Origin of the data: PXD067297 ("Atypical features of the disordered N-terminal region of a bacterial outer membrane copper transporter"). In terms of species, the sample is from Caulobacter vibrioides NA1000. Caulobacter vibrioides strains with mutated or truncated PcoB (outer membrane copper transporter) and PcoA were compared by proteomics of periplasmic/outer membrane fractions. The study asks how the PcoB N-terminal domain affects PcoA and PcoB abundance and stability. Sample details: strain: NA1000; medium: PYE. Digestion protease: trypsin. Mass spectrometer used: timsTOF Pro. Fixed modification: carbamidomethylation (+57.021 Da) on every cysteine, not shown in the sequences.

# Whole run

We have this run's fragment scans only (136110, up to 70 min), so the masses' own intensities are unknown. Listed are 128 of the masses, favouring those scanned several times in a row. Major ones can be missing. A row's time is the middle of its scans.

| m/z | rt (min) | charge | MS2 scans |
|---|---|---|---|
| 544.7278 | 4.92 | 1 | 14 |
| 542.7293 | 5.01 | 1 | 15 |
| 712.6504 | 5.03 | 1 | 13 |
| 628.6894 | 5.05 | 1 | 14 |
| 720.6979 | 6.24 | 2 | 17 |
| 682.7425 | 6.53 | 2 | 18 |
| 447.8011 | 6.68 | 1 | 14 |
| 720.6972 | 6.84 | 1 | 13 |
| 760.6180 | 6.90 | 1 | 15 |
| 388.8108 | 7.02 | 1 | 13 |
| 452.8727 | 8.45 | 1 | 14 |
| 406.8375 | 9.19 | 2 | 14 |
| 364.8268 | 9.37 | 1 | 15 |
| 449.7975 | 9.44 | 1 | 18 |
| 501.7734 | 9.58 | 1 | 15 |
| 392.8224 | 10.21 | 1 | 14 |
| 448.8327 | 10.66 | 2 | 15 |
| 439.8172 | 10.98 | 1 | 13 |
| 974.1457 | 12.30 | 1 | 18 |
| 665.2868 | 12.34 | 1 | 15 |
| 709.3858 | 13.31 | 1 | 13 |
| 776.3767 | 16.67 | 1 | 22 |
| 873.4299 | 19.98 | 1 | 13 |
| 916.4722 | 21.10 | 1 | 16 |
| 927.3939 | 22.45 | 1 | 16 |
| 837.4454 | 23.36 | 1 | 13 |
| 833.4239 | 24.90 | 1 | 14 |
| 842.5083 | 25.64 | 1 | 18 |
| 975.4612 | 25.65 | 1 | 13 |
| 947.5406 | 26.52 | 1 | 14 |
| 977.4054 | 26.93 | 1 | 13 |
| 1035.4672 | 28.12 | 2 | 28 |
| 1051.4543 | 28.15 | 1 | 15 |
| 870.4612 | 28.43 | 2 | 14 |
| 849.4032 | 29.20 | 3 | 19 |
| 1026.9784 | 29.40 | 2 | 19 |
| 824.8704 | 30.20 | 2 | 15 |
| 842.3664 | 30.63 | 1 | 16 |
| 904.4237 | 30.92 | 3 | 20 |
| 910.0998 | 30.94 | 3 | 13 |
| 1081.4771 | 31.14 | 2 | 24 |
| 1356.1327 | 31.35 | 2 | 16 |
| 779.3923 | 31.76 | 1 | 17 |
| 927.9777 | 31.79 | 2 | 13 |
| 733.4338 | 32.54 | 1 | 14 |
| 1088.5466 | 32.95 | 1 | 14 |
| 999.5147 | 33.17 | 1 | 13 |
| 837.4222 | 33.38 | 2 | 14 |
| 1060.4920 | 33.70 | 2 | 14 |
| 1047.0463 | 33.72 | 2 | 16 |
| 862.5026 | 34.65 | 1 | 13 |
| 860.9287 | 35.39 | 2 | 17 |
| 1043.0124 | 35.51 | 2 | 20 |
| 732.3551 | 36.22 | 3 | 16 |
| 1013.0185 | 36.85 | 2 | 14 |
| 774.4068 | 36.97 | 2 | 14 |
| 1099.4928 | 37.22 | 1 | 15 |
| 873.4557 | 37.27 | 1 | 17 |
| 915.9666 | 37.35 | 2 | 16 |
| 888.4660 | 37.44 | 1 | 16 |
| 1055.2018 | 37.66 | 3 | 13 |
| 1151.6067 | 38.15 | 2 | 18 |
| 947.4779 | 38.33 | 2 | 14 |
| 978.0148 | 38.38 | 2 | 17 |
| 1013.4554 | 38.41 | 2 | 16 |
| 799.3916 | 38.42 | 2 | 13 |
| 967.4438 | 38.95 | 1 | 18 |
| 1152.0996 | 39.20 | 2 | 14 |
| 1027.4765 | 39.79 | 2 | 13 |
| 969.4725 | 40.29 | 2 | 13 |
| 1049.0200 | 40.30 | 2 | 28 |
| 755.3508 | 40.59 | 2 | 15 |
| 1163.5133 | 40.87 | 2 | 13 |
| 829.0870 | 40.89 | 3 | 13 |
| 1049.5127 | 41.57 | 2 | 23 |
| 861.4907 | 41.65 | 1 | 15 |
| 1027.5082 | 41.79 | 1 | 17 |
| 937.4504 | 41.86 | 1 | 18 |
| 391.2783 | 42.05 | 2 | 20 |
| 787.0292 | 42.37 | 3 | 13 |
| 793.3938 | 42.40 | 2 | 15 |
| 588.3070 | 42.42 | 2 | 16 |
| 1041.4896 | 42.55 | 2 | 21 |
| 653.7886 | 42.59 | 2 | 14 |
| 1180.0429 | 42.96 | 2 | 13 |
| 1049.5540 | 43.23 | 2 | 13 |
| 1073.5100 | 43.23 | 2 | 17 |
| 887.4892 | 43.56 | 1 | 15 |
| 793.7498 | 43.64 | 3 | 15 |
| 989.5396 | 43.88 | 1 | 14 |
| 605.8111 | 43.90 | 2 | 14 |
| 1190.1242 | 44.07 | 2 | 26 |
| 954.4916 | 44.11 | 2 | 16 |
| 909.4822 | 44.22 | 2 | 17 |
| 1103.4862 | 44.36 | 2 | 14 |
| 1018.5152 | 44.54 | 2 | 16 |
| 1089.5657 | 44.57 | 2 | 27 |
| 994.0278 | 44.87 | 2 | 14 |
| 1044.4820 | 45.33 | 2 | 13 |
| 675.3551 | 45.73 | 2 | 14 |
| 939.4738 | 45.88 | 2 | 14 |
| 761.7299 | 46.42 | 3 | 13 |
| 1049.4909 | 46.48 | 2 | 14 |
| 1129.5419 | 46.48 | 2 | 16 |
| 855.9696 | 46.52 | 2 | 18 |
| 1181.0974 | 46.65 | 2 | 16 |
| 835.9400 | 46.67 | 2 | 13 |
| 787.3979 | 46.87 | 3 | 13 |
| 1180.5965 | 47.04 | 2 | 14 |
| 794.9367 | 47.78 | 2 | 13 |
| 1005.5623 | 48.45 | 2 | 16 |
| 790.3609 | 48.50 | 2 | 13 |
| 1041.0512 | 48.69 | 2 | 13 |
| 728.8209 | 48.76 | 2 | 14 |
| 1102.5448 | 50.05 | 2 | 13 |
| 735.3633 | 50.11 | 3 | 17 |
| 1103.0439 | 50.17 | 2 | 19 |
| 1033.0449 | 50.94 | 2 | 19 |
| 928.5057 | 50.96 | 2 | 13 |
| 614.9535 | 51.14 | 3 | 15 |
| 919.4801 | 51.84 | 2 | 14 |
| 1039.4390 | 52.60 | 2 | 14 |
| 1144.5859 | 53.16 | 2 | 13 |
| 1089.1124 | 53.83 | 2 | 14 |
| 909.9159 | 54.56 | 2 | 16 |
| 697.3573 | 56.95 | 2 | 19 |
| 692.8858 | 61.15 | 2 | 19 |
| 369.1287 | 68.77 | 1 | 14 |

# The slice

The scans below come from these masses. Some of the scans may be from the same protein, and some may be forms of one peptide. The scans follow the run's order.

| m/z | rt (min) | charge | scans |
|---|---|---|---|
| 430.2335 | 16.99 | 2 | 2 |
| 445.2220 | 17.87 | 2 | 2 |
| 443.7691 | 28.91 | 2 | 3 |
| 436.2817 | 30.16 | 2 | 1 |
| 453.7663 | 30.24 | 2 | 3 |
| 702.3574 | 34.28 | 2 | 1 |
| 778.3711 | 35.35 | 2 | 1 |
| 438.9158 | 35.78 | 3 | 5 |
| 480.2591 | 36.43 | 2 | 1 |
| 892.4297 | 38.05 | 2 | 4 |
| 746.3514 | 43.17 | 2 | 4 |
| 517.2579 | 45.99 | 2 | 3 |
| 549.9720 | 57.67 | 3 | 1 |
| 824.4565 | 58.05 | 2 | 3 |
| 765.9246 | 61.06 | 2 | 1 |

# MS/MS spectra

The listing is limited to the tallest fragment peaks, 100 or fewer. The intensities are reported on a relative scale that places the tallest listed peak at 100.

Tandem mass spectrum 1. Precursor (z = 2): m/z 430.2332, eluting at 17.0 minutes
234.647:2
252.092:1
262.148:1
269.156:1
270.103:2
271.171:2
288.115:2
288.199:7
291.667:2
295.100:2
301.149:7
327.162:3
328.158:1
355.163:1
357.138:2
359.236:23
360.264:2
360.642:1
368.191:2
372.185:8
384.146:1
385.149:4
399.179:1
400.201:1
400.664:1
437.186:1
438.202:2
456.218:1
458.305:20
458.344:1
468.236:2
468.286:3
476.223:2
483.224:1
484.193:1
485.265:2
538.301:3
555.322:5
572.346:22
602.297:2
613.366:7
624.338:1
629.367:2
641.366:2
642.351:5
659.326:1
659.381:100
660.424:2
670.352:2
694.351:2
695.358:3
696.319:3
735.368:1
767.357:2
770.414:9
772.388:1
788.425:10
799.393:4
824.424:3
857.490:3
Plausible peptides:
* AESNVAIR: very strong, 99%
Protein: Large ribosomal subunit assembly factor BipA (bipA, A0A0H3C6J8)
Matched peaks:
ion	m/z
y2	288.199
y3	359.236
y4	458.305
y5	572.346
y6	659.381
y7	788.425
b3	288.115
y2-NH3	271.171
y5-NH3	555.322
y6-H2O	641.366
y6-NH3	642.351
y7-H2O	770.414
b3-H2O	270.103
b4-H2O	384.146
b5-H2O	483.224
b5-NH3	484.193
internal SNV	301.149
internal SNVA	372.185

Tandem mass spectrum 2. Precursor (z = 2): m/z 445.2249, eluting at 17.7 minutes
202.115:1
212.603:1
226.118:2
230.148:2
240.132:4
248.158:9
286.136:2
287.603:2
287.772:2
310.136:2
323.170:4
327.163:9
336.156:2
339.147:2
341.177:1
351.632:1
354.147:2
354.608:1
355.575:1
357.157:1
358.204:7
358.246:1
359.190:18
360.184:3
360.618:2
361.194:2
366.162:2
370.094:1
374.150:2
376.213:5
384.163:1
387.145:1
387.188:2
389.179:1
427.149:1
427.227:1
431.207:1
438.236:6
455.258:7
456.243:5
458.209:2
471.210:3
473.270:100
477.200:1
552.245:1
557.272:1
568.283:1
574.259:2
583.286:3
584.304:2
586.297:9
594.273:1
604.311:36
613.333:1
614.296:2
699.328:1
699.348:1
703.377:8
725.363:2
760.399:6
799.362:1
Plausible peptides:
* EGVMPQTK: very strong, 99%
Protein: Large ribosomal subunit assembly factor BipA (bipA, A0A0H3C6J8)
Matched peaks:
ion	m/z
y2	248.158
y3	376.213
y4	473.270
y5	604.311
y6	703.377
y7	760.399
b3	286.136
y2-H2O	230.148
y3-H2O	358.204
y3-NH3	359.190
y4-H2O	455.258
y4-NH3	456.243
y5-H2O	586.297
internal PQ	226.118
internal PQT	327.163
internal MPQ	357.157

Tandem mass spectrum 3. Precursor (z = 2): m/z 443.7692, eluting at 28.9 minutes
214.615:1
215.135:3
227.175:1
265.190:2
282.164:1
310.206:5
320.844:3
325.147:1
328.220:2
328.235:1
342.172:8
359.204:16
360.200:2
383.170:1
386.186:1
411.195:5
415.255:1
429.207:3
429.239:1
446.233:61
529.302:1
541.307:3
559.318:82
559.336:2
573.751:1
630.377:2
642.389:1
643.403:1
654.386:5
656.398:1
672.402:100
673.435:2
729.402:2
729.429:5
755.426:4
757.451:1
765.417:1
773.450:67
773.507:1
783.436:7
Plausible peptides:
* ITLLSPSR: very strong, 99%
Protein: Large ribosomal subunit assembly factor BipA (bipA, A0A0H3C6J8)
Matched peaks:
ion	m/z
y3	359.204
y4	446.233
y5	559.318
y6	672.402
y7	773.450
b2	215.135
b3	328.220
y3-NH3	342.172
y4-NH3	429.207
y4-H2O 2+	214.615
y5-H2O	541.307
y6-H2O	654.386
internal LL	227.175
internal TLLS	415.255

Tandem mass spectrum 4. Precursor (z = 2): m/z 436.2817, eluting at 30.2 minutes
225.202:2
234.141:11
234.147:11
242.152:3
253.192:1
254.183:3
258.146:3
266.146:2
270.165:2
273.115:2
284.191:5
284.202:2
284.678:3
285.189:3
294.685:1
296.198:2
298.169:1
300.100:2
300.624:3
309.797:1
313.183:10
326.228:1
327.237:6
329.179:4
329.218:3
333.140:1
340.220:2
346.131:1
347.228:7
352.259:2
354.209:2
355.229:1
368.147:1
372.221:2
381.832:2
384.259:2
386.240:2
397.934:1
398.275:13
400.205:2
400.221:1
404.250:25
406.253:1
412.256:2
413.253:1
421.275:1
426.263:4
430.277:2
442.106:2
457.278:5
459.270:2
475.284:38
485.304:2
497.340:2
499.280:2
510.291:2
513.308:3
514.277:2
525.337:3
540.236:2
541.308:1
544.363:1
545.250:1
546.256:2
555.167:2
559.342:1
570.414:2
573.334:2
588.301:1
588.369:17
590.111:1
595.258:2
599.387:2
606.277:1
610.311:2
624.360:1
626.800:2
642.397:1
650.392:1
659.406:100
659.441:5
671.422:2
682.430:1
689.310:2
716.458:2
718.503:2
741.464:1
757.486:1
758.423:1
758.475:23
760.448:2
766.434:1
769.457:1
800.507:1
Plausible peptides:
* IVAIAGLSK: very strong, 99%
Protein: Large ribosomal subunit assembly factor BipA (bipA, A0A0H3C6J8)
Matched peaks:
ion	m/z
y2	234.147
y3	347.228
y4	404.250
y5	475.284
y6	588.369
y6 2+	294.685
y7	659.406
y8	758.475
b6	525.337
y3-H2O	329.218
y4-H2O	386.240
y5-H2O	457.278
a6	497.340
internal GLS	258.146
internal AGLS	329.179

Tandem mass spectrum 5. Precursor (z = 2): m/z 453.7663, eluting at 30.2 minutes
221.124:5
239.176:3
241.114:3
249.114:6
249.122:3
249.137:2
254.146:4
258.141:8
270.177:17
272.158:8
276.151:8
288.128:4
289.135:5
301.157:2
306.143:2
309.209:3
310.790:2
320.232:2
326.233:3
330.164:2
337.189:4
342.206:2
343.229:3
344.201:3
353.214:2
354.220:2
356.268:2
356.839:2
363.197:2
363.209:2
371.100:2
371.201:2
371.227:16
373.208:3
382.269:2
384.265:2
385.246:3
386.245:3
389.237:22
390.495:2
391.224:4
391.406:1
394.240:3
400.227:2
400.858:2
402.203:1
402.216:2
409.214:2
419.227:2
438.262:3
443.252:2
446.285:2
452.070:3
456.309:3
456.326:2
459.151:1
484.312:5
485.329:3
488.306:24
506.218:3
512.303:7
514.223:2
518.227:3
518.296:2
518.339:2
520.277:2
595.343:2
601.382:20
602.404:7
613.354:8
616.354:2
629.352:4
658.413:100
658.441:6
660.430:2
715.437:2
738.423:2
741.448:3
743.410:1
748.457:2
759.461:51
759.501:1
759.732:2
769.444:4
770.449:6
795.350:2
Plausible peptides:
* FTGIVIEK: very strong, 99%
Protein: Large ribosomal subunit assembly factor BipA (bipA, A0A0H3C6J8)
Matched peaks:
ion	m/z
y2	276.151
y3	389.237
y4	488.306
y5	601.382
y6	658.413
y7	759.461
b2	249.122
b3	306.143
b4	419.227
b5	518.296
y2-H2O	258.141
y3-H2O	371.227
y7-H2O	741.448
a2	221.124
internal TGI	272.158

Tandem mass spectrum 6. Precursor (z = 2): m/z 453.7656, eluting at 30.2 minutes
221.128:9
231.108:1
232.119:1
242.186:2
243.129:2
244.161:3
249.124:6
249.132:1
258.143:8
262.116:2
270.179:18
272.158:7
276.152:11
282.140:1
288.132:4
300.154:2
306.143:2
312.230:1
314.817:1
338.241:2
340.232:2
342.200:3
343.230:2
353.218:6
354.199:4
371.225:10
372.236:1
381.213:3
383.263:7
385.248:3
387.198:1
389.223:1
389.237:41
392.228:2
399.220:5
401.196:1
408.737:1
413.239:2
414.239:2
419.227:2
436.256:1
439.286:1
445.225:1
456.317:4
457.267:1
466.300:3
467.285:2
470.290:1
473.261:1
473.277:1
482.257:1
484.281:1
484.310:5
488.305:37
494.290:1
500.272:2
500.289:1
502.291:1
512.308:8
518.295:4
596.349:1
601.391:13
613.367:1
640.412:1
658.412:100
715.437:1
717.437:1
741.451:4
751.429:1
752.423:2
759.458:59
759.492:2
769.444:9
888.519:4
Same precursor as scan 5 and at about the same time. The peaks in common include that scan's b4, b5, y2, y3, y4, y5, y6 and y7.
Plausible peptides:
* FTGIVIEK: very strong, 99%
Protein: Large ribosomal subunit assembly factor BipA (bipA, A0A0H3C6J8)
Matched peaks:
ion	m/z
y2	276.152
y3	389.237
y4	488.305
y5	601.391
y6	658.412
y7	759.458
b2	249.124
b3	306.143
b4	419.227
b5	518.295
y2-H2O	258.143
y3-H2O	371.225
y4-H2O	470.290
y7-H2O	741.451
b3-H2O	288.132
b5-H2O	500.289
b6-H2O	613.367
a2	221.128
internal GIV	270.179
internal TGI	272.158
internal VIE	342.200
internal GIVI	383.263

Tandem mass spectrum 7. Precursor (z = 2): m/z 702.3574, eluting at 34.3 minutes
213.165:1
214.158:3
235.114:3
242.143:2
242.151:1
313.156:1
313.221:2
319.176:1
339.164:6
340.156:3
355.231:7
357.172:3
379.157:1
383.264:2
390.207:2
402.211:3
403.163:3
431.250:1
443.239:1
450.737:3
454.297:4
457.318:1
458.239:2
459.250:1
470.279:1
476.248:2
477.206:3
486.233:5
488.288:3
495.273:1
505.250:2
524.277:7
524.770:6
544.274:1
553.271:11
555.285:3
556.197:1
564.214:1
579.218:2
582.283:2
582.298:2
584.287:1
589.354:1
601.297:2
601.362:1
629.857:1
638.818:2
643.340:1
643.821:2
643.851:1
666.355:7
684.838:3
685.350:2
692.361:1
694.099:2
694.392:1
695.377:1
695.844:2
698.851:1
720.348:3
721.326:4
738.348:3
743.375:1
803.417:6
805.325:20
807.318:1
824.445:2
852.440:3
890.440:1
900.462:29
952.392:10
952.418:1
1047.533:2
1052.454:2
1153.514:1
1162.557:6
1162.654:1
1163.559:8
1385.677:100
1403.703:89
Plausible peptides:
* QLDFPHIYASGR: very strong, 99%
Protein: Large ribosomal subunit assembly factor BipA (bipA, A0A0H3C6J8)
Matched peaks:
ion	m/z
y3	319.176
y4	390.207
y5	553.271
y6	666.355
y7	803.417
y7 2+	402.211
y8	900.462
y8 2+	450.737
y9	1047.533
y9 2+	524.277
y10	1162.557
b2	242.151
b3	357.172
b5	601.297
b6	738.348
b3-H2O	339.164
b3-NH3	340.156
b4-H2O	486.233
b6-H2O	720.348
b6-NH3	721.326
a2	214.158
precursor	1403.703
internal YASG	379.157
internal FPHI	495.273
internal PHIYA	582.298
y10 isotope	1163.559

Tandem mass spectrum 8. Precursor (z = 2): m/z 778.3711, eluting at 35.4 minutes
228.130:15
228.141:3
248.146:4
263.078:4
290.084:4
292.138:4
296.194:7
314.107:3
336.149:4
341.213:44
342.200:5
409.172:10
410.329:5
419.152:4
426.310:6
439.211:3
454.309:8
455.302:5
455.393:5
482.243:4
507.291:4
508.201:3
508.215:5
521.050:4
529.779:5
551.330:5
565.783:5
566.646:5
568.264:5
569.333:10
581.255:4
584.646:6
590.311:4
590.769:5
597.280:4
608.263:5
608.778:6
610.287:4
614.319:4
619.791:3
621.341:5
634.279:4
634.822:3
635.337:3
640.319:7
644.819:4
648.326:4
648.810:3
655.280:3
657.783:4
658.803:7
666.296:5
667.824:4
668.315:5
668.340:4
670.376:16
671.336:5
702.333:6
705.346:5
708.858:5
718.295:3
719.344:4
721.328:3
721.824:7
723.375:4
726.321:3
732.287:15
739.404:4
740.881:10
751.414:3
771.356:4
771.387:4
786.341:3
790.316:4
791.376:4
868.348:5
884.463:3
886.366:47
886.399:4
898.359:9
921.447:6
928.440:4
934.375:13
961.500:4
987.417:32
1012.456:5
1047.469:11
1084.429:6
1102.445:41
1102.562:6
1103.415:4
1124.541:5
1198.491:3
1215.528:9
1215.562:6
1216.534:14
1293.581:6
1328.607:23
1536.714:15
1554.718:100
Plausible peptides:
* INIIDTPGHADFGGE: very strong, 99%
Protein: Large ribosomal subunit assembly factor BipA (bipA, A0A0H3C6J8)
Matched peaks:
ion	m/z
y4	409.172
y7	732.287
y9	886.366
y10	987.417
y11	1102.445
y12	1215.528
y12 2+	608.263
y13	1328.607
y14 2+	721.824
b2	228.130
b3	341.213
b4	454.309
b5	569.333
b6	670.376
b9	961.500
y9-H2O	868.348
y11-H2O	1084.429
b11-NH3 2+	565.783
b13-NH3 2+	667.824
internal PGH	292.138
internal IID	342.200

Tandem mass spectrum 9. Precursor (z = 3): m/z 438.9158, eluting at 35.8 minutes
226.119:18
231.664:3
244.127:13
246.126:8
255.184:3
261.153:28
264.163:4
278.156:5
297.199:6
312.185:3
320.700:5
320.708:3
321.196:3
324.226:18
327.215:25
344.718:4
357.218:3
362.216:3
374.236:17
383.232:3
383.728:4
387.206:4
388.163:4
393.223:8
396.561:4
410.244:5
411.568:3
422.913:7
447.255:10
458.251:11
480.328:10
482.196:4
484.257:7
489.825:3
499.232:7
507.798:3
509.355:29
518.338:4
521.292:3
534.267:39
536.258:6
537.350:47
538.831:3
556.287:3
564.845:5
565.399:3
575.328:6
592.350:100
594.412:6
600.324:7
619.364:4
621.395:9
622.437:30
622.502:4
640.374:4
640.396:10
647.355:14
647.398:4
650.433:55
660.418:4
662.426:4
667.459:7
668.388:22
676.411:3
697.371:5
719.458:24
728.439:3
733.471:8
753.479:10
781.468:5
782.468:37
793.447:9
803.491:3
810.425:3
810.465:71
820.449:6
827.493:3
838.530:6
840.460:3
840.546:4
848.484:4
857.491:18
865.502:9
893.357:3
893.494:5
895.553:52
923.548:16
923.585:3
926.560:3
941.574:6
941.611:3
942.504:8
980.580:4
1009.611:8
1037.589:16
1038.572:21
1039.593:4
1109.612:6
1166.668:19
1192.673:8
Plausible peptides:
* MGLRPILCINK: very strong, 99%
Protein: Large ribosomal subunit assembly factor BipA (bipA, A0A0H3C6J8)
Matched peaks:
ion	m/z
y2	261.153
y3	374.236
y4	534.267
y5	647.355
y7	857.491
y10 2+	592.350
b4	458.251
b5 2+	278.156
b6	668.388
b7	781.468
y2-NH3	244.127
y7-NH3	840.460
y10-NH3	1166.668
a6	640.396
a7	753.479
internal PIL	324.226
internal ILC	387.206
internal CIN	388.163
internal LRPI	480.328
internal PILC	484.257

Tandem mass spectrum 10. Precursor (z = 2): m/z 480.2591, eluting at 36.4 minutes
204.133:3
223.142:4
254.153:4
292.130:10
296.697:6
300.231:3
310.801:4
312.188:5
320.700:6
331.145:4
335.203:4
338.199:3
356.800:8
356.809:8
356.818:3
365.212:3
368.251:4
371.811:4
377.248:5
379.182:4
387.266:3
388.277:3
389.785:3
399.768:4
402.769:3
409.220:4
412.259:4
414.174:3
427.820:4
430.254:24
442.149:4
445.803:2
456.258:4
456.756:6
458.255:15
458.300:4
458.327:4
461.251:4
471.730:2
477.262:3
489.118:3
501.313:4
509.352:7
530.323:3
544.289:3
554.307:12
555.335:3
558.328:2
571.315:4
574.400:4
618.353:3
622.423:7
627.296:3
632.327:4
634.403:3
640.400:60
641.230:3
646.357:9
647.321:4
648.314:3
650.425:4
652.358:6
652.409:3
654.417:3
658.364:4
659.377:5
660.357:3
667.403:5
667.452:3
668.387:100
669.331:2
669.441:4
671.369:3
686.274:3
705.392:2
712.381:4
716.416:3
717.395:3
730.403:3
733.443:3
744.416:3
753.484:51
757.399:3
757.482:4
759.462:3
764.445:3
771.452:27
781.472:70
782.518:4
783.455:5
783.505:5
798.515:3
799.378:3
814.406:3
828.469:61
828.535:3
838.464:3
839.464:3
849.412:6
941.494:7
Compared with scan 9, this peptide measures about 355.22 Da lighter. Shared peaks include scan 9's b4, b6 and b7. Shifted by that mass: scan 9's y5 to 292.130 (y2 here).
Plausible peptides:
* MGLRPILC: very strong, 99%
Protein: Large ribosomal subunit assembly factor BipA (bipA, A0A0H3C6J8)
Matched peaks:
ion	m/z
y2	292.130
y5	658.364
y6	771.452
y7	828.469
b4	458.255
b6	668.387
b7	781.472
b7-NH3	764.445
a4	430.254

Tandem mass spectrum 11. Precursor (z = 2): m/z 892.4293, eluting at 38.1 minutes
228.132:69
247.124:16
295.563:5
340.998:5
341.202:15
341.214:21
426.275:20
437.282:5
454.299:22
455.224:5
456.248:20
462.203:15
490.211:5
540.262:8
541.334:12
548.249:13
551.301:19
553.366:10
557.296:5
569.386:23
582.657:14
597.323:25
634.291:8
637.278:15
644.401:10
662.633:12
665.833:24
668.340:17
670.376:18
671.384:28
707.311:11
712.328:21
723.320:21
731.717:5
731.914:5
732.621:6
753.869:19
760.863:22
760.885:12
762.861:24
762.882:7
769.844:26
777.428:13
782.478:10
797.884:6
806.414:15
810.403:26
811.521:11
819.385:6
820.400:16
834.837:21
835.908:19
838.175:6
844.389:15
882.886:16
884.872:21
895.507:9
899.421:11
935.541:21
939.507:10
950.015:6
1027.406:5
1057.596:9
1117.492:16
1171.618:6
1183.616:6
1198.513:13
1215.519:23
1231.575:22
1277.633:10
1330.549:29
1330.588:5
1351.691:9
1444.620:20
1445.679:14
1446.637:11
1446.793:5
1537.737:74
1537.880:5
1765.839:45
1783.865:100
Against scan 8, this peptide measures about 228.12 Da heavier. Recurring here: scan 8's b2, b3, b4 and b6. Moved by the same mass: that scan's y4 to 637.278 (y6 here), y10 to 1215.519 (y12 here), y11 to 1330.549 (y13 here).
Plausible peptides:
* INIIDTPGHADFGGEVE: very strong, 99%
Protein: Large ribosomal subunit assembly factor BipA (bipA, A0A0H3C6J8)
Matched peaks:
ion	m/z
y2	247.124
y5	490.211
y6	637.278
y12	1215.519
y13	1330.549
b2	228.132
b3	341.214
b4	454.299
b6	670.376
b13	1351.691
b15	1537.737
y15-H2O 2+	769.844
b4-NH3	437.282
b12-NH3	1277.633
b15-NH3 2+	760.863
b16-NH3 2+	810.403

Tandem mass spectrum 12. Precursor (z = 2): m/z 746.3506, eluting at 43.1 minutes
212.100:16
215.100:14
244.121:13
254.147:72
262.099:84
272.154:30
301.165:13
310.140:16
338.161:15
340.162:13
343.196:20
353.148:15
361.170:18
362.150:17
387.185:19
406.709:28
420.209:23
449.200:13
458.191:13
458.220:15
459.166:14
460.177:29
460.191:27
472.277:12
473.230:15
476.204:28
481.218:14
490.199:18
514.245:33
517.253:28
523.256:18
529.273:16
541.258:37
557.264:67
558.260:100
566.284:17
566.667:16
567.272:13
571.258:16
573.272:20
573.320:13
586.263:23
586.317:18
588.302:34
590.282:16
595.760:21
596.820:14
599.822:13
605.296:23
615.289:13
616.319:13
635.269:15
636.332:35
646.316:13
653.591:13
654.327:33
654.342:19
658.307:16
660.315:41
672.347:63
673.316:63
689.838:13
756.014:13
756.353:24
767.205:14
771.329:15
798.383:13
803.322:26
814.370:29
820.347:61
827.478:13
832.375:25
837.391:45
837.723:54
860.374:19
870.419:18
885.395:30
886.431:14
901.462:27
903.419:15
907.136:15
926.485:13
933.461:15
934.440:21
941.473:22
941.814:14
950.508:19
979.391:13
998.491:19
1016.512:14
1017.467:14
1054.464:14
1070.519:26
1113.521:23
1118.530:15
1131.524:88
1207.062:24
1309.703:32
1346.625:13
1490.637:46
Plausible peptides:
* ATVADTLCALDVNE: very strong, 99%
Protein: Large ribosomal subunit assembly factor BipA (bipA, A0A0H3C6J8)
Matched peaks:
ion	m/z
y2	262.099
y3	361.170
y4	476.204
y6	660.315
y7	820.347
b3	272.154
b4	343.196
b5	458.220
b7	672.347
b8	832.375
b9	903.419
b10	1016.512
b11	1131.524
y4-H2O	458.191
y4-NH3	459.166
y5-H2O	571.258
y7-NH3	803.322
y9-NH3	1017.467
b3-H2O	254.147
b6-H2O	541.258
b7-H2O	654.342
b8-H2O	814.370
b9-H2O	885.395
b10-H2O	998.491
b11-H2O	1113.521
internal TVAD	387.185

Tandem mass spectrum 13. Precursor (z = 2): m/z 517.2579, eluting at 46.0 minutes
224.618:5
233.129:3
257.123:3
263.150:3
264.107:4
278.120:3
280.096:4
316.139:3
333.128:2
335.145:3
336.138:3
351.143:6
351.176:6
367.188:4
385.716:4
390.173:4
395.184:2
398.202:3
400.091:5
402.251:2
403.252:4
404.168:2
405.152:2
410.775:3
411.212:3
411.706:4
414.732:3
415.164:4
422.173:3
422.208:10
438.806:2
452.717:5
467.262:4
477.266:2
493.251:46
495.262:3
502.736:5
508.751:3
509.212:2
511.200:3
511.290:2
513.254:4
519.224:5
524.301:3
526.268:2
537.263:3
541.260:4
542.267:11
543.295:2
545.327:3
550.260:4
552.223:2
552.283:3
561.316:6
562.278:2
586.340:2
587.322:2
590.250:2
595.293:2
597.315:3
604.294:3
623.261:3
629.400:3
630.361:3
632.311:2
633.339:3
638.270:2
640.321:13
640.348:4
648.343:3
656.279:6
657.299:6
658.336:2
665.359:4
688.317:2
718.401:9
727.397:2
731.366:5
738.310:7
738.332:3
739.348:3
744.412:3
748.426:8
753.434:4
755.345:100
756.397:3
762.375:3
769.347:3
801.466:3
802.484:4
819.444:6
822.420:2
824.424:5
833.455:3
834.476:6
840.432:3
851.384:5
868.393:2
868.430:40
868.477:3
Plausible peptides:
* VHNAAFDLF: very strong, 98%
Protein: Large ribosomal subunit assembly factor BipA (bipA, A0A0H3C6J8)
Matched peaks:
ion	m/z
y4	541.260
b3	351.176
b4	422.208
b5	493.251
b6	640.321
b7	755.345
b8	868.430
b7-NH3	738.310
a8	840.432
precursor-NH3 2+	508.751
internal NAA	257.123

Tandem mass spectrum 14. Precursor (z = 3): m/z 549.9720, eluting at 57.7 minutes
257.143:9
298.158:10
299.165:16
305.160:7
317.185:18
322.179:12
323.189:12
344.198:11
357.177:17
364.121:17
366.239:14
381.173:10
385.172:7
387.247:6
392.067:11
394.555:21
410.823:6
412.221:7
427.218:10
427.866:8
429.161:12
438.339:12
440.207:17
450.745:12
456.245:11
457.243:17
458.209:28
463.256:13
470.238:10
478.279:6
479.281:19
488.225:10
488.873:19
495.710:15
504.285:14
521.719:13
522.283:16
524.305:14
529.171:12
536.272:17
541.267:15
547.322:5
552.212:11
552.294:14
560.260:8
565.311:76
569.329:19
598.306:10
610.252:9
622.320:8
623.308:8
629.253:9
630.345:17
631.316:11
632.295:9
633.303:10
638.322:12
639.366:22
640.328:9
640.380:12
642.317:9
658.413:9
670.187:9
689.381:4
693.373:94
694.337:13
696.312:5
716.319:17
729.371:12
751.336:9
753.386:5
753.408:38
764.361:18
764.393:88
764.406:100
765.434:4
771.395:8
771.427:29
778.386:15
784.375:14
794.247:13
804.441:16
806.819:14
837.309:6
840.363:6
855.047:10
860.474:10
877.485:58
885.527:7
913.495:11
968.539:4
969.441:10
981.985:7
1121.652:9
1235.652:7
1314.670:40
Plausible peptides:
* TTLVDQLLAQSGVFR: strong, 90%
Protein: Large ribosomal subunit assembly factor BipA (bipA, A0A0H3C6J8)
Matched peaks:
ion	m/z
y4	478.279
y5	565.311
y6	693.373
y7	764.406
y8	877.485
b7	771.427
y2-NH3	305.160
y8-NH3	860.474
b6-H2O	640.328
b7-H2O	753.408
internal DQL	357.177
internal LVDQ	456.245

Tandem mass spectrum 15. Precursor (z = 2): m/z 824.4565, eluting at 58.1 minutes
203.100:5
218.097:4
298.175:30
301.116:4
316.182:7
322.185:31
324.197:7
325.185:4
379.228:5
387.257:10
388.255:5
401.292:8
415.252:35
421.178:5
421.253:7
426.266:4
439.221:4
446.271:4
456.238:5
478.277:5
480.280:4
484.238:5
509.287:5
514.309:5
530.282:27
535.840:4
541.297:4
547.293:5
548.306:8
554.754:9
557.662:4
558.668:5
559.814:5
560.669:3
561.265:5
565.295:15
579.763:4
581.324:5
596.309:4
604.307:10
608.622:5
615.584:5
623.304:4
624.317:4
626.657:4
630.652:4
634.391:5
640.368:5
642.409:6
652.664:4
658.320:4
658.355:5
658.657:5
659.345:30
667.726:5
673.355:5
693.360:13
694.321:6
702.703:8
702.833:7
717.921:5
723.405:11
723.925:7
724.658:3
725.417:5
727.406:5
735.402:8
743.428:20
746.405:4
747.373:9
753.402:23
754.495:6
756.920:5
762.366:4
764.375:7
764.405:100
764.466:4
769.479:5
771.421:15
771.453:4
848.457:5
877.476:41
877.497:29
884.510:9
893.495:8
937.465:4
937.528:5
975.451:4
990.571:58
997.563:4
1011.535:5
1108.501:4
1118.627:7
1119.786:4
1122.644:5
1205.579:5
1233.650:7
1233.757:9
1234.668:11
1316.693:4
Same neutral mass as scan 14, at another charge and at about the same time. Shared peaks include that scan's b7, y4, y6, y7 and y8.
Plausible peptides:
* TTLVDQLLAQSGVFR: very strong, 99%
Protein: Large ribosomal subunit assembly factor BipA (bipA, A0A0H3C6J8)
Matched peaks:
ion	m/z
y2	322.185
y3	421.253
y4	478.277
y5	565.295
y6	693.360
y7	764.405
y8	877.497
y9	990.571
y10	1118.627
y10 2+	559.814
y11	1233.650
y13 2+	723.405
b2	203.100
b3	316.182
b4	415.252
b5	530.282
b7	771.421
b8	884.510
y5-H2O	547.293
y7-H2O	746.405
y7-NH3	747.373
y12-NH3 2+	658.355
b3-H2O	298.175
b7-H2O	753.402
b9-H2O	937.528
a4	387.257
a7	743.428
internal QLLA	426.266

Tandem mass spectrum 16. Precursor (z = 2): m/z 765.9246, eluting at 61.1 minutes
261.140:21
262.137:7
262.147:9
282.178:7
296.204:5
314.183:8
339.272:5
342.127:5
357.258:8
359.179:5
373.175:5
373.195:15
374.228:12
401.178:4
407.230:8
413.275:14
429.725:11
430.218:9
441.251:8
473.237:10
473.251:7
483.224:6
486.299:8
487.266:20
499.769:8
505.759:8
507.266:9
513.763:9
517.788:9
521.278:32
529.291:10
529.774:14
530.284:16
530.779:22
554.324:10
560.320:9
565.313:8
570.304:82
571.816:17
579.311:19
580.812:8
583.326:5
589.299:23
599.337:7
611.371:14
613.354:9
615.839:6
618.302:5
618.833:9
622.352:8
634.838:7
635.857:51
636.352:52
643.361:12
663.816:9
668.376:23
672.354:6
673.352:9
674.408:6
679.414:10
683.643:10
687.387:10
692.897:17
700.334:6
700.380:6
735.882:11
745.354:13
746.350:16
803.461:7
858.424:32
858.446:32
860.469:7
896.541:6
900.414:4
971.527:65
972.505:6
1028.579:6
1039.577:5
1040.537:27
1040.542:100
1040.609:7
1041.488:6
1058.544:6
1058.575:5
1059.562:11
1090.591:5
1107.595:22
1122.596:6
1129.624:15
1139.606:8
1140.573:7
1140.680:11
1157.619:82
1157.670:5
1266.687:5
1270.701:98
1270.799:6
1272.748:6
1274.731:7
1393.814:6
Plausible peptides:
* KDEPFQILSVLIE: very strong, 99%
Protein: Large ribosomal subunit assembly factor BipA (bipA, A0A0H3C6J8)
Matched peaks:
ion	m/z
y2	261.140
y3	374.228
y5	560.320
b3	373.175
b6	745.354
b7	858.446
b7 2+	429.725
b8	971.527
b9	1058.544
b9 2+	529.774
b10	1157.619
b10 2+	579.311
b11	1270.701
b11 2+	635.857
y8-H2O	896.541
y10-H2O	1140.680
b9-H2O	1040.542
b10-H2O	1139.606
b10-NH3	1140.573
b10-H2O 2+	570.304
a10	1129.624
internal DEP	342.127
internal ILSV	413.275

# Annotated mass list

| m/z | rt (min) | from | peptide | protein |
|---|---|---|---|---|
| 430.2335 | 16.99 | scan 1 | AESNVAIR | bipA |
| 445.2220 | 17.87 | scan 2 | EGVMPQTK | bipA |
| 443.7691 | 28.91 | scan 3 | ITLLSPSR | bipA |
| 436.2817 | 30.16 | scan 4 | IVAIAGLSK | bipA |
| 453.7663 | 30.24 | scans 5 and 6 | FTGIVIEK | bipA |
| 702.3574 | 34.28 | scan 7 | QLDFPHIYASGR | bipA |
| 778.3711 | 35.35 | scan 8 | INIIDTPGHADFGGE | bipA |
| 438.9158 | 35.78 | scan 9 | MGLRPILCINK | bipA |
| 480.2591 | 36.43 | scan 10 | MGLRPILC | bipA |
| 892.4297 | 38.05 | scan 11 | INIIDTPGHADFGGEVE | bipA |
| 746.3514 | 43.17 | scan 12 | ATVADTLCALDVNE | bipA |
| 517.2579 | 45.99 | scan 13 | VHNAAFDLF | bipA |
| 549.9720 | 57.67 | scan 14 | TTLVDQLLAQSGVFR | bipA |
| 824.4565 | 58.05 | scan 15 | TTLVDQLLAQSGVFR | bipA |
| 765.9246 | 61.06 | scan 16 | KDEPFQILSVLIE | bipA |

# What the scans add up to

- Scans 1, 2, 3, 4, 5, 6, 7, 8, 9, 10, 11, 12, 13, 14, 15 and 16: 14 peptides of Large ribosomal subunit assembly factor BipA (bipA, A0A0H3C6J8). These scans cover residues 17-31, 72-88, 105-112, 121-131, 142-150, 159-170, 205-217, 279-301, 345-352, 418-425 and 446-453 of its 610 residues.